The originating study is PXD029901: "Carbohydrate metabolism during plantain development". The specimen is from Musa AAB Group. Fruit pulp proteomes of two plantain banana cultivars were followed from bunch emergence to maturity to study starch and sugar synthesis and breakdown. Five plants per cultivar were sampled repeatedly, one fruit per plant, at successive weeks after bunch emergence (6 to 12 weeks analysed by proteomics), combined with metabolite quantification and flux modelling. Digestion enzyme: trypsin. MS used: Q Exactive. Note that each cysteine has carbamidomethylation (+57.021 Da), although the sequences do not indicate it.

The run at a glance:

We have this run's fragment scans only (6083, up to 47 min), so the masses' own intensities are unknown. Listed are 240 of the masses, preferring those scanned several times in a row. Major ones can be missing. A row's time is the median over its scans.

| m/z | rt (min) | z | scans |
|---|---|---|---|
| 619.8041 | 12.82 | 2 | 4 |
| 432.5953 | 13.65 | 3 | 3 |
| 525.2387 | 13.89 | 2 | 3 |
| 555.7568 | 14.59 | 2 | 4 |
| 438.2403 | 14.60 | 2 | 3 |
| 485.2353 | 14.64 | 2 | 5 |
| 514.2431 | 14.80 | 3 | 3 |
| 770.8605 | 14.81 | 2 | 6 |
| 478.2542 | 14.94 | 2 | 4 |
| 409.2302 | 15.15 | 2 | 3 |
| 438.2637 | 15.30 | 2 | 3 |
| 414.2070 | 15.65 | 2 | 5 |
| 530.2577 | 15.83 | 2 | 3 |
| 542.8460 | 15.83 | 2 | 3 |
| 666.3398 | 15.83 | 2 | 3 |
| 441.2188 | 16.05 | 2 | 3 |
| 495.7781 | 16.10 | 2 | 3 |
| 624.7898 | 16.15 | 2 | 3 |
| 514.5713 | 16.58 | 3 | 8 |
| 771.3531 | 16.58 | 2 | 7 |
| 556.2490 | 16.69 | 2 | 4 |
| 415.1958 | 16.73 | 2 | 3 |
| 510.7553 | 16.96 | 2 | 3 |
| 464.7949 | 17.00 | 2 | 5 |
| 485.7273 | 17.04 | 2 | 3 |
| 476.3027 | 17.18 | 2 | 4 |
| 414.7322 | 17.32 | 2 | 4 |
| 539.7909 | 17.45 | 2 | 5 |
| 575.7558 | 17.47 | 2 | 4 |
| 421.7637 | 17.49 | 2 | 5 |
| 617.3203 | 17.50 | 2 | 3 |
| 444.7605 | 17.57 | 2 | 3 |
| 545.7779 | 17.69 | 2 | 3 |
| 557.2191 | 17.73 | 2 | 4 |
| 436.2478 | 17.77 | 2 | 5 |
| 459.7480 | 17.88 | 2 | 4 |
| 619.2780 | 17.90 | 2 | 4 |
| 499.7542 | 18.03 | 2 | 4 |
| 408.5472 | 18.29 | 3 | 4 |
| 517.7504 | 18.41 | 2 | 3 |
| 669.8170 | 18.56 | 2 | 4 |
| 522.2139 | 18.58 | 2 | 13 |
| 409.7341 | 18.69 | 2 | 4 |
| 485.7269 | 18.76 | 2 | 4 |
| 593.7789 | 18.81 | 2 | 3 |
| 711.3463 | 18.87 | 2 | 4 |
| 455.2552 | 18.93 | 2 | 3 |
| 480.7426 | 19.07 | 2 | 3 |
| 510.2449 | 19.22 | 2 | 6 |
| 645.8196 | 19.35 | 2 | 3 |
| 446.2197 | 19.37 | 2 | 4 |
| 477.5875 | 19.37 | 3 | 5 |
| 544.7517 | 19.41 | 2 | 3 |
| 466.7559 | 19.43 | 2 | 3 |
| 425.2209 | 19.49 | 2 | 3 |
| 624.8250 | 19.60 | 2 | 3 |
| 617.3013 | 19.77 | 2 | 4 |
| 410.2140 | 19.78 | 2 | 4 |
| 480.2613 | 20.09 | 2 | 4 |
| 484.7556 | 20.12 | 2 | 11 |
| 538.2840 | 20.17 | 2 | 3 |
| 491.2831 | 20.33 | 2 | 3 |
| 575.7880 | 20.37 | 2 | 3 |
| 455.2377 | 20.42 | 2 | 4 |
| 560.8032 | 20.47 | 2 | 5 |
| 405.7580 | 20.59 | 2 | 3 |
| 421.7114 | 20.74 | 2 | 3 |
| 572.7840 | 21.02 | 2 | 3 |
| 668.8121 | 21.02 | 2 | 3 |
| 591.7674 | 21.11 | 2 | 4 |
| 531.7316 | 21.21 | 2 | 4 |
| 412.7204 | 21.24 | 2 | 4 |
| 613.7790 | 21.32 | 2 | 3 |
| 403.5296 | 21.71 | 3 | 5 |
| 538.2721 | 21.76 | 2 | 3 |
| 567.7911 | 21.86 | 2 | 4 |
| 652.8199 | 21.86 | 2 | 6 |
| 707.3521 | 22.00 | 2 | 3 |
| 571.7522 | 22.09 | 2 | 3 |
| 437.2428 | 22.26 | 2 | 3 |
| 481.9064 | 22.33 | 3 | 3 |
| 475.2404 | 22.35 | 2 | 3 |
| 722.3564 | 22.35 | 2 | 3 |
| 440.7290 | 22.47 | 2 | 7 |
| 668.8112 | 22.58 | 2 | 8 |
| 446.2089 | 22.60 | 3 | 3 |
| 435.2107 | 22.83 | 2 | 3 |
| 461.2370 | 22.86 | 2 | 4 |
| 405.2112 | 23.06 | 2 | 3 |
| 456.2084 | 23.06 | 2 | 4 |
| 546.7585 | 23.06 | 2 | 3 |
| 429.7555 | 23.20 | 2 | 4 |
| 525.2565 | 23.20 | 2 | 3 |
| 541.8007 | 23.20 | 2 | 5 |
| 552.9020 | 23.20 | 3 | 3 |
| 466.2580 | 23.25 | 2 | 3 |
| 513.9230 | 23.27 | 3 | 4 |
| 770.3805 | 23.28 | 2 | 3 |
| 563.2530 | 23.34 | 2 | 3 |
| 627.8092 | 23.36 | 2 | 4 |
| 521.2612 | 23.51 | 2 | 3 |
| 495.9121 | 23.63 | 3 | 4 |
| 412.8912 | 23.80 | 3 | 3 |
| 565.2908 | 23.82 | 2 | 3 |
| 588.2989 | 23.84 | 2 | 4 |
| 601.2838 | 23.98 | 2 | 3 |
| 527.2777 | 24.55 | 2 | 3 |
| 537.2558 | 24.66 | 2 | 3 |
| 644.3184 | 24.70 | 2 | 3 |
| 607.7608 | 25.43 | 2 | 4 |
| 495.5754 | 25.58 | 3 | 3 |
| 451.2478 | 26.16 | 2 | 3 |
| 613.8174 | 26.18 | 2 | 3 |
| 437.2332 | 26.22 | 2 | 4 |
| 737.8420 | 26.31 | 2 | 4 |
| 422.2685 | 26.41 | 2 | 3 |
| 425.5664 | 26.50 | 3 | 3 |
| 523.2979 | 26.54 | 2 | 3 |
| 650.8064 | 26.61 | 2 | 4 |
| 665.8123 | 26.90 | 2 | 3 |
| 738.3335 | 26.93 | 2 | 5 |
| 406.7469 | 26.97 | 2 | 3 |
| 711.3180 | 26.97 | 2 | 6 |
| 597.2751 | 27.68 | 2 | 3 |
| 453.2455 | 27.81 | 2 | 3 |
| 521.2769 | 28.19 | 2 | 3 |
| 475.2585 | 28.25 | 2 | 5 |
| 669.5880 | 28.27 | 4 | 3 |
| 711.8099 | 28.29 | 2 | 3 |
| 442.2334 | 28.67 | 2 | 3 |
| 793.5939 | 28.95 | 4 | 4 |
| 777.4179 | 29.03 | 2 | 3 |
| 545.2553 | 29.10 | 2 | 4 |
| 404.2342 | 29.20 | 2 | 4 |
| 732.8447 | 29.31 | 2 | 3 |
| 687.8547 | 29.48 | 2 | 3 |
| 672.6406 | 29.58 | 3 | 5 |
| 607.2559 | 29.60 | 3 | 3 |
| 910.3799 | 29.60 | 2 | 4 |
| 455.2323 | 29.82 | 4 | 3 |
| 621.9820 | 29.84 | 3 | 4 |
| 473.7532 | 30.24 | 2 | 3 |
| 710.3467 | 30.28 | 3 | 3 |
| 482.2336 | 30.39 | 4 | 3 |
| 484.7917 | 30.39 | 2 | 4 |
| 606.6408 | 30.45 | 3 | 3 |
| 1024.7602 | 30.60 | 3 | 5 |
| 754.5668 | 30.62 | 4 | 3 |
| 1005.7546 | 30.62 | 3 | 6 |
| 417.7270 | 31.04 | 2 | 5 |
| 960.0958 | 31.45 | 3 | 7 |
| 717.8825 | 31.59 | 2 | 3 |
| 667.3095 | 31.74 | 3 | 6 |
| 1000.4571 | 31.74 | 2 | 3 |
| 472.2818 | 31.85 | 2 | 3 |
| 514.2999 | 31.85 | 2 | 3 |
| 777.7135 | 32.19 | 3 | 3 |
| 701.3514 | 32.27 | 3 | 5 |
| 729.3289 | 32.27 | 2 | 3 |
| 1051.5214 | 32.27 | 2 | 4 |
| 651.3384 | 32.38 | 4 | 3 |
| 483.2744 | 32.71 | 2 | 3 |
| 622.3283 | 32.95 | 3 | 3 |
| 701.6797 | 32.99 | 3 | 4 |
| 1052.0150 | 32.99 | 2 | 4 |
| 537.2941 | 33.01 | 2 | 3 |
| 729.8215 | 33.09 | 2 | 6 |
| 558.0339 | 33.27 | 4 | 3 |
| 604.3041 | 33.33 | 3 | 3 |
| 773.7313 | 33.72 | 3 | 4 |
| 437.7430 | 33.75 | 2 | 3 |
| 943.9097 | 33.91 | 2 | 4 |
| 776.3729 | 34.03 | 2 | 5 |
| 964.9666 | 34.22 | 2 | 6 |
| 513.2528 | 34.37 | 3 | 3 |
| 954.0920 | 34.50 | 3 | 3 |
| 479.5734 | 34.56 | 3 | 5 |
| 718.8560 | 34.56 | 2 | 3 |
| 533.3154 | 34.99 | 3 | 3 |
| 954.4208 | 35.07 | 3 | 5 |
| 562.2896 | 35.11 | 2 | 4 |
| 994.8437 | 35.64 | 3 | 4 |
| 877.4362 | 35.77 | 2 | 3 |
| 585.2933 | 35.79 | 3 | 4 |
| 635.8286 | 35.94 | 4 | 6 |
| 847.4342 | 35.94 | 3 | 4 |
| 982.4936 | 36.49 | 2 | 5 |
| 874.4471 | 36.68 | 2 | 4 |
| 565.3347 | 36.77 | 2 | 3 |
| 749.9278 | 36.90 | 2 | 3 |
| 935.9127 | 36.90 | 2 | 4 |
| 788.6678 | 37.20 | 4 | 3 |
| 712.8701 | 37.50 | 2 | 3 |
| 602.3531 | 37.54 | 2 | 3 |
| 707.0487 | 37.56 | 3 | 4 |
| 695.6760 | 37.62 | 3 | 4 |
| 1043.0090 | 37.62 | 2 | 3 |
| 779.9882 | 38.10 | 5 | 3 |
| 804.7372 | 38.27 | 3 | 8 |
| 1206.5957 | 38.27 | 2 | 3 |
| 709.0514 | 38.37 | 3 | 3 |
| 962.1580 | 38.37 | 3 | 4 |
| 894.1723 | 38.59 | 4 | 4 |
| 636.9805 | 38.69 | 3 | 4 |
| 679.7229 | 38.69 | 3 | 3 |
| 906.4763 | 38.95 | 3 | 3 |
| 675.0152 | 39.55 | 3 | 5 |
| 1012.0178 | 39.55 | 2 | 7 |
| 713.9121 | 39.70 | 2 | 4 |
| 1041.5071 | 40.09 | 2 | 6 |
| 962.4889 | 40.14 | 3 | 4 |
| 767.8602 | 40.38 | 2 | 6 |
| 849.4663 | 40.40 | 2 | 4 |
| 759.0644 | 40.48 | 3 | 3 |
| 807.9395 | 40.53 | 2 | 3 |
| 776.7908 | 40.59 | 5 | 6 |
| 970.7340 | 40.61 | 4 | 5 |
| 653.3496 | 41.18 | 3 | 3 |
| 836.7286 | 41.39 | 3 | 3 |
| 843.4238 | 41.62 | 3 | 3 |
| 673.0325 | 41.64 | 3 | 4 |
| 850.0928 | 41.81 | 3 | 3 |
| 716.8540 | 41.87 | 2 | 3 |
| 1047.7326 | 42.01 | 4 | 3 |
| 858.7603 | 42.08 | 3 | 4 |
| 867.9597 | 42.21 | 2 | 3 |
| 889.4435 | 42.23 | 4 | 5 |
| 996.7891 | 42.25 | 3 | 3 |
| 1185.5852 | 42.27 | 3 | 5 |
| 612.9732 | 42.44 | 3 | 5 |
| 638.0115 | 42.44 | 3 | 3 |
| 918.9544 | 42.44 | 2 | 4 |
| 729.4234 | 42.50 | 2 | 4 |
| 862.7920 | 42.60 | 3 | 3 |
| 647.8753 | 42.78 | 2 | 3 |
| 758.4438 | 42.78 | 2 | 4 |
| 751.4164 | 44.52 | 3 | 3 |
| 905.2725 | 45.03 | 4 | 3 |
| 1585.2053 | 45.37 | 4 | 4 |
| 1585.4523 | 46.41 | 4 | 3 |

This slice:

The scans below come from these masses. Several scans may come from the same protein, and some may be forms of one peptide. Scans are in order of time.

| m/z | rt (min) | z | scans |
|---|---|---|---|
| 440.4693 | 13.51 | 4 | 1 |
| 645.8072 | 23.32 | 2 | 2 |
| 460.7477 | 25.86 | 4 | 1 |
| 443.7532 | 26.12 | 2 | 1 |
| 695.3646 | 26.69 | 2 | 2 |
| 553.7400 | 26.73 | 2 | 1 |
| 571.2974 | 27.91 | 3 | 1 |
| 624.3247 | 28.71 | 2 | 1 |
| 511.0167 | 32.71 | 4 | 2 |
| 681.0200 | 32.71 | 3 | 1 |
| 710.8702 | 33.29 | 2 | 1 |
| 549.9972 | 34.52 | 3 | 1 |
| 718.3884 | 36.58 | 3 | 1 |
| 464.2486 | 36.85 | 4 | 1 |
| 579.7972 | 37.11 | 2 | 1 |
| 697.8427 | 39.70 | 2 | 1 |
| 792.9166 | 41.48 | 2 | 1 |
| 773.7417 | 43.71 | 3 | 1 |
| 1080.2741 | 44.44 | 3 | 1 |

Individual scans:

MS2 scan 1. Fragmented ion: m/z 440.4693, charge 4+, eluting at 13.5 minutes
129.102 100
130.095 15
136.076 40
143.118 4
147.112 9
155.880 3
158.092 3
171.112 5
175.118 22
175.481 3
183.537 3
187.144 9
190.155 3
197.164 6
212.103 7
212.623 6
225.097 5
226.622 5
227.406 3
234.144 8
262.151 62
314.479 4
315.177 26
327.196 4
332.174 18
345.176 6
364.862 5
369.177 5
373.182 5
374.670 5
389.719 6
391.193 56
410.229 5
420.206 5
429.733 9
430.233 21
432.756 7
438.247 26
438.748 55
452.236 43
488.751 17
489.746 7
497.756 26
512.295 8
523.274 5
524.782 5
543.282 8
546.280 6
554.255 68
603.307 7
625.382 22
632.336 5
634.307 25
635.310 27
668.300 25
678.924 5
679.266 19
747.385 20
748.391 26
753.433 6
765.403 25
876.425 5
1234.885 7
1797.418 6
Peptide matches: {"TGRHPTKTDPNYESR": "confident, 99%"}
Protein: Lipoxygenase (GSMUA_300040.1, A0A8D7FNG0, Musa acuminata)
Fragment assignments: 136.08: imm(Y); 158.09: b3^2+; 175.12: y1; 212.10: internal PN; 226.62: b4^2+; 262.15: y2; 315.18: b3; 332.17: b9^3+; 345.18: internal KTD; 373.18: y3-H2O; 374.67: y6-NH3^2+; 389.72: b7^2+; 391.19: y3; 452.24: b4; 488.75: b9-H2O^2+; 497.76: b9^2+; 546.28: b10^2+; 554.26: y4; 603.31: b11^2+; 668.30: y5

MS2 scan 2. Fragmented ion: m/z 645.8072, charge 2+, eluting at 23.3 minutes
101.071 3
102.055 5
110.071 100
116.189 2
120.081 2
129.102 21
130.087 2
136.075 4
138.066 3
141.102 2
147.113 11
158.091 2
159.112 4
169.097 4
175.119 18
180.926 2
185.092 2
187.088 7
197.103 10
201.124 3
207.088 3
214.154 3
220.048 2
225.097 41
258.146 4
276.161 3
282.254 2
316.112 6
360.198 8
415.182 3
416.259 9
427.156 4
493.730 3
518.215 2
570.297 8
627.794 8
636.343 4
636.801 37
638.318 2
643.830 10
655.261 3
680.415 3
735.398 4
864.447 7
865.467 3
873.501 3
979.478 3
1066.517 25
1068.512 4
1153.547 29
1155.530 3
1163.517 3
Peptide matches: {"HSSDEVYLGQR": "confident, 99%"}
Protein: Lipoxygenase (GSMUA_300040.1, A0A8D7FNG0, Musa acuminata)
Fragment assignments: 101.07: imm(Q); 102.06: imm(E); 110.07: imm(H); 136.08: imm(Y); 158.09: y1-NH3; 175.12: y1; 197.10: a2; 207.09: b2-H2O; 225.10: b2; 360.20: y3; 427.16: b4; 636.34: y5; 636.80: precursor-H2O^2+; 655.26: b6; 864.45: y7; 979.48: y8; 1066.52: y9; 1153.55: y10

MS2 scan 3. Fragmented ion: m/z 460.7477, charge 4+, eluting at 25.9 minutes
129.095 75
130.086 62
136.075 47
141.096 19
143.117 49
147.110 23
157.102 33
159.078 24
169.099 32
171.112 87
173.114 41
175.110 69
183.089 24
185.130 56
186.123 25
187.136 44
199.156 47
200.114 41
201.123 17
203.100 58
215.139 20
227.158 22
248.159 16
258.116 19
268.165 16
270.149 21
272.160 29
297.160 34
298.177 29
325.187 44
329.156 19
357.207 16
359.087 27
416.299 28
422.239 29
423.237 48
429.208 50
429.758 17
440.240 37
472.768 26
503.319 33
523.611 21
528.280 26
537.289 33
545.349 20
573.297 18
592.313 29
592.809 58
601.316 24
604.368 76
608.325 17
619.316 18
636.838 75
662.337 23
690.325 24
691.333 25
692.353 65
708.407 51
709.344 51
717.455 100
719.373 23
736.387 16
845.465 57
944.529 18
Peptide matches: {"VATPAQAQEVHYELRK": "confident, 99%"}
Protein: Triosephosphate isomerase, cytosolic (GSMUA_282940.1, A0A804JAI6, Musa acuminata)
Fragment assignments: 130.09: y1-NH3; 136.08: imm(Y); 143.12: a2; 147.11: y1; 171.11: b2; 272.16: b3; 416.30: y3; 422.24: b5-H2O; 423.24: y6^2+; 472.77: y7^2+; 523.61: y13^3+; 528.28: y8-H2O^2+; 537.29: y8^2+; 545.35: y4; 592.31: y9-H2O^2+; 592.81: y9-NH3^2+; 601.32: y9^2+; 636.84: y10^2+; 692.35: y11-NH3^2+; 708.41: y5; 736.39: y12^2+; 845.47: y6; 944.53: y7

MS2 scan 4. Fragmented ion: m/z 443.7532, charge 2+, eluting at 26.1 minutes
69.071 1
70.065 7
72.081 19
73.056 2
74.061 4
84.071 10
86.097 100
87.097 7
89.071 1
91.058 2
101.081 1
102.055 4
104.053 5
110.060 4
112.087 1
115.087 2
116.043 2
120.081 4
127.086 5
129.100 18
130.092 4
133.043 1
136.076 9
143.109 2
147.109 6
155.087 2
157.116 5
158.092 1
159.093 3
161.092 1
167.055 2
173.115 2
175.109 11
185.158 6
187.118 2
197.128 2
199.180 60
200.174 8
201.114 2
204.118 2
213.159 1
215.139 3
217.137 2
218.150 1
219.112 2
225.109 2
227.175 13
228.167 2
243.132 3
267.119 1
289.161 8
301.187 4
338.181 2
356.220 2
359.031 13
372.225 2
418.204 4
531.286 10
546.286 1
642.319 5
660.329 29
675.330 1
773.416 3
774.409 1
Peptide matches: {"LIEIENR": "leaning, 70%"}
Protein: Lipoxygenase (GSMUA_300040.1, A0A8D7FNG0, Musa acuminata), if the peptide is right
Fragment assignments: 86.10: imm(L/I); 102.06: imm(E); 112.09: imm(R-NH3); 158.09: y1-NH3; 199.18: a2; 215.14: internal IE-CO; 227.18: b2; 243.13: internal IE; 289.16: y2; 356.22: b3; 418.20: y3; 531.29: y4; 642.32: y5-H2O; 660.33: y5; 773.42: y6

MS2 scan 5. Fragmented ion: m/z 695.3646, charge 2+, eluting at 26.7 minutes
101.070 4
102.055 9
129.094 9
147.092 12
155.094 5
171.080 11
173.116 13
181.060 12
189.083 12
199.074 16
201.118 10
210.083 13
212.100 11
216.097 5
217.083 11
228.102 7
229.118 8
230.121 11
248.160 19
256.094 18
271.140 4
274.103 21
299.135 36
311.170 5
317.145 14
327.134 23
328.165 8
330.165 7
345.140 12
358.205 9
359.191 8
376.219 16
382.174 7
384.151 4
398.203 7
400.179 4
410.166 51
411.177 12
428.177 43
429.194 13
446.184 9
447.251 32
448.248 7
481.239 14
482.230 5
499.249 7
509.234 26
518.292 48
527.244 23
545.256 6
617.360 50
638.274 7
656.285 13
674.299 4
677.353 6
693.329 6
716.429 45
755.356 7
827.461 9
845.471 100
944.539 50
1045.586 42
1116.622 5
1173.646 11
Peptide matches: {"ESGATVEVVAAQTK": "confident, 99%"}
Protein: Triosephosphate isomerase, cytosolic (GSMUA_282940.1, A0A804JAI6, Musa acuminata)
Fragment assignments: 101.07: imm(Q); 102.06: a1; 199.07: b2-H2O; 216.10: internal SGA; 217.08: b2; 229.12: internal VE; 248.16: y2; 256.09: b3-H2O; 271.14: internal AAQ; 274.10: b3; 317.15: a4; 330.17: internal TVE; 345.14: b4; 358.21: y3-H2O; 359.19: y3-NH3; 376.22: y3; 428.18: b5-H2O; 446.18: b5; 447.25: y4; 518.29: y5; 527.24: b6-H2O; 545.26: b6; 617.36: y6; 656.29: b7-H2O; 674.30: b7; 716.43: y7; 755.36: b8-H2O; 827.46: y8-H2O; 845.47: y8; 944.54: y9; 1045.59: y10; 1116.62: y11; 1173.65: y12

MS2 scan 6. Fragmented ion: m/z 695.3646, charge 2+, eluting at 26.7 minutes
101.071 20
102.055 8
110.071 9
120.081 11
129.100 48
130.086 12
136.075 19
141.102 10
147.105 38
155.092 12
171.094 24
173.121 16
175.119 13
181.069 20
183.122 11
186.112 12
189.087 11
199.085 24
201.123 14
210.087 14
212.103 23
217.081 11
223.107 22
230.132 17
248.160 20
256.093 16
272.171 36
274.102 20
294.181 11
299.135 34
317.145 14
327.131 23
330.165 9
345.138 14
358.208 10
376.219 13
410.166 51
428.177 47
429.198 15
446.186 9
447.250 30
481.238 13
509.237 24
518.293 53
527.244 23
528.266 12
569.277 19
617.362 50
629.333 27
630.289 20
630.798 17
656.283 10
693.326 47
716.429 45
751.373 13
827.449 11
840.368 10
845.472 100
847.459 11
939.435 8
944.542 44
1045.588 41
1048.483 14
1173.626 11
Same precursor as scan 5 and at about the same time. Shared peaks include scan 5's y2, y3, y5, y6, y7, y8, y9 and y10.
Peptide matches: {"ESGATVEVVAAQTK": "confident, 99%"}
Protein: Triosephosphate isomerase, cytosolic (GSMUA_282940.1, A0A804JAI6, Musa acuminata)
Fragment assignments: 101.07: imm(Q); 102.06: a1; 130.09: y1-NH3; 189.09: a2; 201.12: internal TV; 217.08: b2; 248.16: y2; 256.09: b3-H2O; 274.10: b3; 317.15: a4; 327.13: b4-H2O; 330.17: internal TVE; 345.14: b4; 358.21: y3-H2O; 376.22: y3; 428.18: b5-H2O; 446.19: b5; 518.29: y5; 527.24: b6-H2O; 617.36: y6; 656.28: b7-H2O; 716.43: y7; 845.47: y8; 944.54: y9; 1045.59: y10

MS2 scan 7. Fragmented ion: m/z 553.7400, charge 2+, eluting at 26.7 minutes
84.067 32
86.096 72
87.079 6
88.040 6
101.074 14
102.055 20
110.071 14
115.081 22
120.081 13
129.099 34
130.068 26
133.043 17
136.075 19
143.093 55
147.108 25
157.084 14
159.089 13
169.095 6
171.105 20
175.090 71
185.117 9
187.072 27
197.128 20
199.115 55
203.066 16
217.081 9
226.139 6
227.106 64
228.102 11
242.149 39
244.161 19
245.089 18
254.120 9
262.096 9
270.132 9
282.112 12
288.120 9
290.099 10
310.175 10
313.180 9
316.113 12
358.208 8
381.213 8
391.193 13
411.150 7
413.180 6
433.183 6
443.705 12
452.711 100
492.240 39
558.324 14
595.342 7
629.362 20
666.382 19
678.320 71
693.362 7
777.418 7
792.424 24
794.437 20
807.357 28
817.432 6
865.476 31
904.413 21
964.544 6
Peptide matches: {"DSPEWTTDR": "confident, 99%"}
Protein: Lipoxygenase (GSMUA_300040.1, A0A8D7FNG0, Musa acuminata)
Fragment assignments: 88.04: a1; 102.06: imm(E); 159.09: imm(W); 203.07: b2; 391.19: y3; 411.15: b4-H2O; 413.18: internal PEW; 443.71: y7-H2O^2+; 452.71: y7^2+; 492.24: y4; 678.32: y5; 807.36: y6; 904.41: y7
Likely also present: AAVAQATLAYK, charge 2, m/z 553.81; its peaks: 242.15: b3; 310.18: y2; 381.21: y3; 595.34: y5; 666.38: y6; 794.44: y7; 865.48: y8; 964.54: y9

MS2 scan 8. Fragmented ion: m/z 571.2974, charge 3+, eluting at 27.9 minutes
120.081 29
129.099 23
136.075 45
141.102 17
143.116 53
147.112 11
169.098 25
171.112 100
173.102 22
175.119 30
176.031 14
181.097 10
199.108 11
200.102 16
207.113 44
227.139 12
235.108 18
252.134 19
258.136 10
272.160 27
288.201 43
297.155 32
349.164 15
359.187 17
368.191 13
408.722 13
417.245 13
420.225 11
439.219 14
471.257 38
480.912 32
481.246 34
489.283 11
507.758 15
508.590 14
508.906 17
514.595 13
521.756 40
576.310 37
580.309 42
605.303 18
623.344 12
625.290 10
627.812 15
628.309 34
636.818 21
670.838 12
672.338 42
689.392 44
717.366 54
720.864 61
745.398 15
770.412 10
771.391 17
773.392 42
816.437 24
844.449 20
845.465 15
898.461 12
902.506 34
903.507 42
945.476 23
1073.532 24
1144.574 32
Against scan 3, this peptide measures about 128.09 Da lighter. Recurring here: scan 3's b2 and b3. Shifted by that mass, divided by the ion's charge: that scan's y3 to 288.20 (y2 here), y5 to 580.31 (y4 here), y6 to 717.37 (y5 here), y6^2+ to 359.19 (y5^2+ here), y7 to 816.44 (y6 here).
Peptide matches: {"VATPAQAQEVHYELR": "confident, 99%"}
Protein: Triosephosphate isomerase, cytosolic (GSMUA_282940.1, A0A804JAI6, Musa acuminata)
Fragment assignments: 136.08: imm(Y); 141.10: internal PA-CO; 143.12: a2; 169.10: internal PA; 171.11: b2; 175.12: y1; 181.10: internal TP-H2O; 199.11: internal TP; 200.10: internal AQ; 272.16: b3; 288.20: y2; 297.16: internal PAQ; 359.19: y5^2+; 368.19: internal PAQA; 408.72: y6^2+; 417.25: y3; 480.91: y12^3+; 481.25: y12^3+ 13C; 514.60: y13^3+; 580.31: y4; 625.29: internal PAQAQE; 627.81: y10-H2O^2+; 628.31: y10-NH3^2+; 636.82: y10^2+; 672.34: y11^2+; 717.37: y5; 720.86: y12^2+; 771.39: y13^2+; 816.44: y6; 945.48: y7; 1073.53: y8; 1144.57: y9

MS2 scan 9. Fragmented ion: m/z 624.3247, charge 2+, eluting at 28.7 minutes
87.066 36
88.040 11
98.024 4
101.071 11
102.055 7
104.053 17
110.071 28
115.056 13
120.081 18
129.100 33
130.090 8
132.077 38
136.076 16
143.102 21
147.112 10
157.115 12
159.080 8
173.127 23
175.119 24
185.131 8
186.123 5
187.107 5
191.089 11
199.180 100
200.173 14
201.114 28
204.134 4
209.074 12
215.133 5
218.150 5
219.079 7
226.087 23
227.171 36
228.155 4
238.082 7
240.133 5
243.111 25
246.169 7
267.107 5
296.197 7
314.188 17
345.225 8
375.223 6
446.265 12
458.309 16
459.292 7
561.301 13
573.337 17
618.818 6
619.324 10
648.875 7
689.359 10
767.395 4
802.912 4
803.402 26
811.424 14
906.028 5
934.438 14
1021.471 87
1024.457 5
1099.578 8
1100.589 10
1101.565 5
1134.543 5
Peptide matches: {"IISMNQDASLR": "confident, 99%"}
Protein: Lipoxygenase (GSMUA_300040.1, A0A8D7FNG0, Musa acuminata)
Fragment assignments: 88.04: imm(D); 101.07: imm(Q); 104.05: imm(M); 175.12: y1; 199.18: a2; 227.17: b2; 296.20: b3-H2O; 446.27: y4; 561.30: y5; 689.36: y6; 803.40: y7; 934.44: y8; 1021.47: y9; 1134.54: y10

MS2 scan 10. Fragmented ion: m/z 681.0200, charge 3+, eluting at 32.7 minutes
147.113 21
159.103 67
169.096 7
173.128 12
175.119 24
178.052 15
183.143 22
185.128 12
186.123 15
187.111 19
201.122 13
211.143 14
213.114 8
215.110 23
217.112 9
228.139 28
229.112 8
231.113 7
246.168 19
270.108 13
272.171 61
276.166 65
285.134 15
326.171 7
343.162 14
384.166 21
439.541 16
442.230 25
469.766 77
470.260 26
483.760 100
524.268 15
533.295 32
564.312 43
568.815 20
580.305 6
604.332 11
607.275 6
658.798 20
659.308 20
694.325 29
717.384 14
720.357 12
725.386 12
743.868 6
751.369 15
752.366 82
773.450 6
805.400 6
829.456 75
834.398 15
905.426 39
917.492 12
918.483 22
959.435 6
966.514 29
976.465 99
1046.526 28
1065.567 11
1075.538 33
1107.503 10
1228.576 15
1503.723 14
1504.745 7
Peptide matches: {"SLLRPDFHVAAQNCWVK": "confident, 99%"}
Protein: Triosephosphate isomerase, cytosolic (GSMUA_282940.1, A0A804JAI6, Musa acuminata)
Fragment assignments: 147.11: y1; 173.13: a2; 201.12: b2; 483.76: b8^2+; 533.30: b9^2+; 568.82: b10^2+; 604.33: b11^2+; 725.39: b13^2+; 805.40: b14^2+; 829.46: b7; 834.40: y6; 905.43: y7; 959.44: y8-NH3; 966.51: b8; 976.47: y8; 1075.54: y9

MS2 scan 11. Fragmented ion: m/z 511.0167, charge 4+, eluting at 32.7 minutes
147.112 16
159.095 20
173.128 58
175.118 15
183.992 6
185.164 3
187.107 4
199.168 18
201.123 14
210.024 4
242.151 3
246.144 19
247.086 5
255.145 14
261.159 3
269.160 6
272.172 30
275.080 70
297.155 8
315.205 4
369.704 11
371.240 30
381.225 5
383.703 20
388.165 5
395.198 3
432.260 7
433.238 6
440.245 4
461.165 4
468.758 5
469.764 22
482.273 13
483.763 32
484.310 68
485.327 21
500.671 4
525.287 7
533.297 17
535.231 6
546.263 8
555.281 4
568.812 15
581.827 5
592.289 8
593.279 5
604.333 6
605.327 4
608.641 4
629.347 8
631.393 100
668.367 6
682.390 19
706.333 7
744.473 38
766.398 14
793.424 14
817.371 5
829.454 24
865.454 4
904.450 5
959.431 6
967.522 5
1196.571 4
The same neutral mass as scan 10, at another charge and at about the same time. Recurring here: that scan's b2, b7, b8^2+, b9^2+, b10^2+, b11^2+ and y1.
Peptide matches: {"SLLRPDFHVAAQNCWVK": "confident, 99%"}
Protein: Triosephosphate isomerase, cytosolic (GSMUA_282940.1, A0A804JAI6, Musa acuminata)
Fragment assignments: 147.11: y1; 159.10: imm(W); 173.13: a2; 201.12: b2; 242.15: internal VAA; 432.26: y3; 482.27: internal LRPD; 483.76: b8^2+; 533.30: b9^2+; 568.81: b10^2+; 592.29: y4; 604.33: b11^2+; 668.37: b12^2+; 682.39: b6; 706.33: y5; 817.37: y6-NH3; 829.45: b7; 959.43: y8-NH3

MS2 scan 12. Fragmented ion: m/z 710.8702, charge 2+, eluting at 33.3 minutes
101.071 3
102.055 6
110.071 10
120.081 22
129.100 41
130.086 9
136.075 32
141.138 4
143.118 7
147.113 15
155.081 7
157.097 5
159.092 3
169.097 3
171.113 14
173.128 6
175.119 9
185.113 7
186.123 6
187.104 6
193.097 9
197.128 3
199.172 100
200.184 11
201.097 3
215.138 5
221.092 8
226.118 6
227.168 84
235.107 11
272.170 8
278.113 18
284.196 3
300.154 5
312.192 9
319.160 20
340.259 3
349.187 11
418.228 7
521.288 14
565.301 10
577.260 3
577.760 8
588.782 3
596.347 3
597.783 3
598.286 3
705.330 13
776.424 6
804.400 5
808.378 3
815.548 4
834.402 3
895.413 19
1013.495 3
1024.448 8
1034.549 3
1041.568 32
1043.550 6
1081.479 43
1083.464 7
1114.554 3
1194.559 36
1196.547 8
Peptide matches: {"LLLGESNEFVGDK": "confident, 99%"}
Protein: Triosephosphate isomerase, cytosolic (GSMUA_282940.1, A0A804JAI6, Musa acuminata)
Fragment assignments: 102.06: imm(E); 120.08: imm(F); 130.09: y1-NH3; 147.11: y1; 284.20: internal LLG; 300.15: internal LGE; 319.16: y3; 340.26: b3; 418.23: y4; 565.30: y5; 588.78: y11-H2O^2+; 597.78: y11^2+; 598.29: y11^2+ 13C; 808.38: y7; 895.41: y8; 1024.45: y9; 1081.48: y10; 1194.56: y11

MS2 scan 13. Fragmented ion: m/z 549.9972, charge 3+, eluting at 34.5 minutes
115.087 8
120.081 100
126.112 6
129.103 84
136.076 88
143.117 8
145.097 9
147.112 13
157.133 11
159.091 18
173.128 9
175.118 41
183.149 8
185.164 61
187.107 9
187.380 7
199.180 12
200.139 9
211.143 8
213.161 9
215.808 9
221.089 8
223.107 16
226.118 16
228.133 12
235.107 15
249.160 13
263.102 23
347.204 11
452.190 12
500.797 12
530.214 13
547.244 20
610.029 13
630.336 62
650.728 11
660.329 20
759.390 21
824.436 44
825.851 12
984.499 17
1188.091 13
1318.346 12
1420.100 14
Peptide matches: {"VLKLPLPQVIQEDR": "fairly confident, 90%"}
Protein: Lipoxygenase (GSMUA_300040.1, A0A8D7FNG0, Musa acuminata)
Fragment assignments: 175.12: y1; 185.16: a2; 213.16: b2; 530.21: y4-NH3; 547.24: y4; 660.33: y5; 759.39: y6; 984.50: y8

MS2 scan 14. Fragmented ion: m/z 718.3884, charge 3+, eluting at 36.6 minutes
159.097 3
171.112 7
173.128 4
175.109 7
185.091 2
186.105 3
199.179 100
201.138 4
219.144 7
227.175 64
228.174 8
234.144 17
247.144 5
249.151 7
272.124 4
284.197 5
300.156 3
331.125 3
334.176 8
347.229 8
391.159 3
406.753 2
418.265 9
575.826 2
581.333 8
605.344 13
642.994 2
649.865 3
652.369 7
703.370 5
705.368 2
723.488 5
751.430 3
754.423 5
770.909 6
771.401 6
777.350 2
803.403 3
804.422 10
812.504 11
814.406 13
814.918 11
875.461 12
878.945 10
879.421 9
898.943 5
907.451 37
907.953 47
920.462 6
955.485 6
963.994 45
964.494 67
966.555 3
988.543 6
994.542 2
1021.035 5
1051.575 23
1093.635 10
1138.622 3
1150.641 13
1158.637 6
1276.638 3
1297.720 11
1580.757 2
Against scan 12, this peptide measures about 732.42 Da heavier. Moved by the same mass, divided by the ion's charge: that scan's y3 to 1051.58 (y10 here), y4 to 1150.64 (y11 here), y5 to 1297.72 (y12 here), y11^2+ to 963.99 (y18^2+ here).
Peptide matches: {"LLLGESNEFVGDKVAYALSK": "confident, 99%"}
Protein: Triosephosphate isomerase, cytosolic (GSMUA_282940.1, A0A804JAI6, Musa acuminata)
Fragment assignments: 171.11: internal LG; 199.18: a2; 227.18: b2; 234.14: y2; 247.14: internal FV; 272.12: internal VGD; 284.20: internal LLG; 300.16: internal LGE; 331.13: internal ESN; 334.18: internal VAY; 347.23: y3; 391.16: internal NEF; 418.27: y4; 575.83: y11^2+; 581.33: y5; 642.99: y18^3+; 652.37: y6; 705.37: y13-NH3^2+; 751.43: y7; 770.91: y14^2+; 814.41: y15^2+; 878.95: y16^2+; 898.94: y17-NH3^2+; 907.45: y17^2+; 907.95: y17^2+ 13C; 955.49: y18-NH3^2+; 963.99: y18^2+; 964.49: y18^2+ 13C; 994.54: y9; 1051.58: y10; 1150.64: y11; 1297.72: y12

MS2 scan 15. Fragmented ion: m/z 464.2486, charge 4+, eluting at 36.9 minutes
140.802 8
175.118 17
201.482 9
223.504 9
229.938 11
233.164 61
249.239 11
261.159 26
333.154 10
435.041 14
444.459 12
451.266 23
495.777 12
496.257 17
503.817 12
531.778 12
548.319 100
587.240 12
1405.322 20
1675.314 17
Peptide matches: {"LFILDHHDALMPYLR": "fairly confident, 90%"}
Protein: Lipoxygenase (GSMUA_300040.1, A0A8D7FNG0, Musa acuminata)
Fragment assignments: 175.12: y1; 233.16: a2; 261.16: b2; 451.27: y3; 496.26: b8^2+; 531.78: b9^2+; 548.32: y4

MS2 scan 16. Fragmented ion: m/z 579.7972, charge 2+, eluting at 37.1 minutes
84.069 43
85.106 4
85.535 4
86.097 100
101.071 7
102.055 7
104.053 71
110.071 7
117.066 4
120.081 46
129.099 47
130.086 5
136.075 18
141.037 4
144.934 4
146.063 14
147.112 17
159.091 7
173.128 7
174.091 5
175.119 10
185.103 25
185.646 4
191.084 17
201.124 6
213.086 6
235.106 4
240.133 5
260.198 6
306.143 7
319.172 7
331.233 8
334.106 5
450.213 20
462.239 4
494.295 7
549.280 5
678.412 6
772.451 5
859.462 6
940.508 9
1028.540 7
Peptide matches: {"MSDFLAYALK": "confident, 99%"}
Protein: Lipoxygenase (GSMUA_300040.1, A0A8D7FNG0, Musa acuminata)
Fragment assignments: 86.10: imm(L/I); 104.05: imm(M); 120.08: imm(F); 130.09: y1-NH3; 136.08: imm(Y); 147.11: y1; 191.08: a2; 235.11: internal AY; 260.20: y2; 306.14: internal AYA; 331.23: y3; 334.11: b3; 462.24: y8-NH3^2+; 494.30: y4; 678.41: y6; 940.51: y8

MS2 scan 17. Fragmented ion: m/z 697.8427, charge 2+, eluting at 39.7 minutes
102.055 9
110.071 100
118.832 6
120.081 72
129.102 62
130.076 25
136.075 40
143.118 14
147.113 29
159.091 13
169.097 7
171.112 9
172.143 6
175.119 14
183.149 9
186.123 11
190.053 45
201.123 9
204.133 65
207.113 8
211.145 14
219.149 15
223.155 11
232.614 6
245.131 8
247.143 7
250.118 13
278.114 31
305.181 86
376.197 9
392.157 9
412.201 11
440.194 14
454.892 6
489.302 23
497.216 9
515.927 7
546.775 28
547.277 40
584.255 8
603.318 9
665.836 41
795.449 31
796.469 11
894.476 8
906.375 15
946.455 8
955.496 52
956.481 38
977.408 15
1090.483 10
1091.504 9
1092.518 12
Peptide matches: {"(+42.01)-M(+15.99)LHGFFDAITGK": "confident, 99%"}
Protein: Lipoxygenase (GSMUA_300040.1, A0A8D7FNG0, Musa acuminata)
Fragment assignments: 110.07: imm(H); 120.08: imm(F); 129.10: y1-H2O; 147.11: y1; 186.12: y2-H2O; 190.05: b1; 204.13: y2; 305.18: y3; 376.20: y7^2+; 412.20: a3; 440.19: b3; 489.30: y5; 497.22: b4; 546.78: y10^2+; 603.32: y11^2+; 665.84: precursor-CH4SO^2+; 906.38: b7; 955.50: y9; 977.41: b8; 1090.48: b9

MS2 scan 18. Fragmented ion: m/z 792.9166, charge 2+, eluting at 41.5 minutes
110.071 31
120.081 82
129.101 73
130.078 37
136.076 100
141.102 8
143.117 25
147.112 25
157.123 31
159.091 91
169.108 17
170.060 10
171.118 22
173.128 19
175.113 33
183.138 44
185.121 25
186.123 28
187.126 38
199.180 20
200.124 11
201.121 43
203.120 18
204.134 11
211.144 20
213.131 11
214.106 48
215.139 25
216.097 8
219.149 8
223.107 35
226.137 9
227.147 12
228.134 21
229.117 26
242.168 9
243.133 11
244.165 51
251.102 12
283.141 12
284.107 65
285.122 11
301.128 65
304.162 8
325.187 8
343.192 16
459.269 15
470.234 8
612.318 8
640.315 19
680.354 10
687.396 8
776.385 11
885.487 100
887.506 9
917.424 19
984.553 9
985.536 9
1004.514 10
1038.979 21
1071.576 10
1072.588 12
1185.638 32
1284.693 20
Peptide matches: {"WNVNSVPTFFFVK": "confident, 99%"}
Protein: TPR repeat-containing thioredoxin TDX (GSMUA_52360.1, A0A804JRB5, Musa acuminata)
Fragment assignments: 120.08: imm(F); 129.10: y1-H2O; 147.11: y1; 159.09: imm(W); 284.11: b2-NH3; 301.13: b2; 640.32: internal PTFFF; 687.40: y5; 885.49: y7; 984.55: y8; 1071.58: y9; 1072.59: y9 13C; 1185.64: y10; 1284.69: y11

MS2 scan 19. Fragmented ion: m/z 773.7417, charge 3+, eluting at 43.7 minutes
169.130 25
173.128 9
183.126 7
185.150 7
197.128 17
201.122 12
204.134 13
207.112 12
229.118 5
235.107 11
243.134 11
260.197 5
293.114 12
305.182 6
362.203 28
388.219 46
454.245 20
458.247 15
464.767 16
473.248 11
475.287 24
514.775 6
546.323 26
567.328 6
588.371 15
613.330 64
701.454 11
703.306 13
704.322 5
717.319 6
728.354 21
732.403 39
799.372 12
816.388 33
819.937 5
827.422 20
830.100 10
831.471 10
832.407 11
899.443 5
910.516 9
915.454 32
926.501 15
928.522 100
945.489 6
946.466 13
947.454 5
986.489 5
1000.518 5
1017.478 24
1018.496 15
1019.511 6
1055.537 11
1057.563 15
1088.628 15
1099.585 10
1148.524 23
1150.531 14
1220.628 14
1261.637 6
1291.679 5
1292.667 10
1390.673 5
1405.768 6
Peptide matches: {"ISDWTNVVLAYEPVWAIGTGK": "confident, 99%"}
Protein: Triosephosphate isomerase, cytosolic (GSMUA_282940.1, A0A804JAI6, Musa acuminata)
Fragment assignments: 173.13: a2; 197.13: internal PV; 201.12: b2; 204.13: y2; 207.11: internal AY-CO; 235.11: internal AY; 293.11: internal YE; 305.18: y3; 362.20: y4; 454.25: internal PVWA; 464.77: y9^2+; 475.29: y5; 546.32: y6; 567.33: internal PVWAI; 717.32: b6; 732.40: y7; 816.39: b7; 831.47: y8; 910.52: y9-H2O; 915.45: b8; 928.52: y9; 1057.56: y10; 1099.59: b10; 1220.63: y11

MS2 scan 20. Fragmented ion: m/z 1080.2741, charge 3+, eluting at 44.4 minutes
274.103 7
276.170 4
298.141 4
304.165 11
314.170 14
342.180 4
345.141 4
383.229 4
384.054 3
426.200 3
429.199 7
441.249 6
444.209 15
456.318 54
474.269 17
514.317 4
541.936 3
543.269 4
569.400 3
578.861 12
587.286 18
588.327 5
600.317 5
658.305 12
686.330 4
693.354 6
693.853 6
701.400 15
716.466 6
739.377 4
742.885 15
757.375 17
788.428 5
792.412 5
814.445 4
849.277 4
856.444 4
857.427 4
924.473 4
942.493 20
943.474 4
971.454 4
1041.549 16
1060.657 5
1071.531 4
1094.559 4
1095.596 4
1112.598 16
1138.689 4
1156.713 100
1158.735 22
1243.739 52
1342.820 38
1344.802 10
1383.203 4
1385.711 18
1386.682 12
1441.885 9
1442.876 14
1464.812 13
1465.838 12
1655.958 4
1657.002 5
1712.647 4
Peptide matches: {"IVSTLNDAQVASADVVDVVVSPPFVFLPLVK": "fairly confident, 90%"}
Protein: Triosephosphate isomerase, cytosolic (GSMUA_282940.1, A0A804JAI6, Musa acuminata)
Fragment assignments: 274.10: internal SAD; 314.17: internal DVV; 342.18: internal PPF; 345.14: internal ASAD; 383.23: b4-H2O; 429.20: internal DVVD; 441.25: internal PPFV; 444.21: internal TLND; 456.32: y4; 514.32: b5; 569.40: y5; 578.86: y10^2+; 701.40: internal PPFVFL; 716.47: y6; 814.45: b8; 924.47: b9-H2O; 942.49: b9; 1041.55: b10; 1112.60: b11; 1156.71: y10; 1243.74: y11; 1342.82: y12; 1385.71: b14; 1441.89: y13; 1442.88: y13 13C; 1655.96: y15

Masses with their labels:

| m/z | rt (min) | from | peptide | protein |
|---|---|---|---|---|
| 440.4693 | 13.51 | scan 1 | TGRHPTKTDPNYESR | Lipoxygenase (A0A8D7FNG0) |
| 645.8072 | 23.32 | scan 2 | HSSDEVYLGQR | Lipoxygenase (A0A8D7FNG0) |
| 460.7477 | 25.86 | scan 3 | VATPAQAQEVHYELRK | Triosephosphate isomerase, cytosolic (A0A804JAI6) |
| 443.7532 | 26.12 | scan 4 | LIEIENR (uncertain) | Lipoxygenase (A0A8D7FNG0), if the peptide is right |
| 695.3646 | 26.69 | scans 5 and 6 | ESGATVEVVAAQTK | Triosephosphate isomerase, cytosolic (A0A804JAI6) |
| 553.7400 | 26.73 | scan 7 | DSPEWTTDR | Lipoxygenase (A0A8D7FNG0) |
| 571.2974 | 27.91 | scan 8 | VATPAQAQEVHYELR | Triosephosphate isomerase, cytosolic (A0A804JAI6) |
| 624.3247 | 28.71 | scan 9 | IISMNQDASLR | Lipoxygenase (A0A8D7FNG0) |
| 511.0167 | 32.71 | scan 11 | SLLRPDFHVAAQNCWVK | Triosephosphate isomerase, cytosolic (A0A804JAI6) |
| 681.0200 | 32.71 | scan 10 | SLLRPDFHVAAQNCWVK | Triosephosphate isomerase, cytosolic (A0A804JAI6) |
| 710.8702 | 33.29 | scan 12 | LLLGESNEFVGDK | Triosephosphate isomerase, cytosolic (A0A804JAI6) |
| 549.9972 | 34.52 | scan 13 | VLKLPLPQVIQEDR | Lipoxygenase (A0A8D7FNG0) |
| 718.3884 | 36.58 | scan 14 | LLLGESNEFVGDKVAYALSK | Triosephosphate isomerase, cytosolic (A0A804JAI6) |
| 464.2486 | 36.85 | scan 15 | LFILDHHDALMPYLR | Lipoxygenase (A0A8D7FNG0) |
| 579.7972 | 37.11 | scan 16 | MSDFLAYALK | Lipoxygenase (A0A8D7FNG0) |
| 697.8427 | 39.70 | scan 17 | (+42.01)-M(+15.99)LHGFFDAITGK | Lipoxygenase (A0A8D7FNG0) |
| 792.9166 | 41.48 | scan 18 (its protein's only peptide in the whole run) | WNVNSVPTFFFVK | TPR repeat-containing thioredoxin TDX (A0A804JRB5) (rests on one peptide) |
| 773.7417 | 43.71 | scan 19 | ISDWTNVVLAYEPVWAIGTGK | Triosephosphate isomerase, cytosolic (A0A804JAI6) |
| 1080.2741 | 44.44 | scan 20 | IVSTLNDAQVASADVVDVVVSPPFVFLPLVK | Triosephosphate isomerase, cytosolic (A0A804JAI6) |

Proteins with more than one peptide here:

- Scans 1, 2, 7, 9, 13, 15, 16 and 17: 8 peptides of Lipoxygenase (GSMUA_300040.1, A0A8D7FNG0, Musa acuminata). These scans cover residues 1-12, 242-256, 277-286, 352-365, 434-448, 788-807 and 827-837 of its 874 residues. Scan 4 may belong here too.
- Scans 3, 5, 6, 8, 10, 11, 12, 14, 19 and 20: 8 peptides of Triosephosphate isomerase, cytosolic (GSMUA_282940.1, A0A804JAI6, Musa acuminata). These scans cover residues 23-70, 101-120, 136-149 and 155-191 of its 254 residues.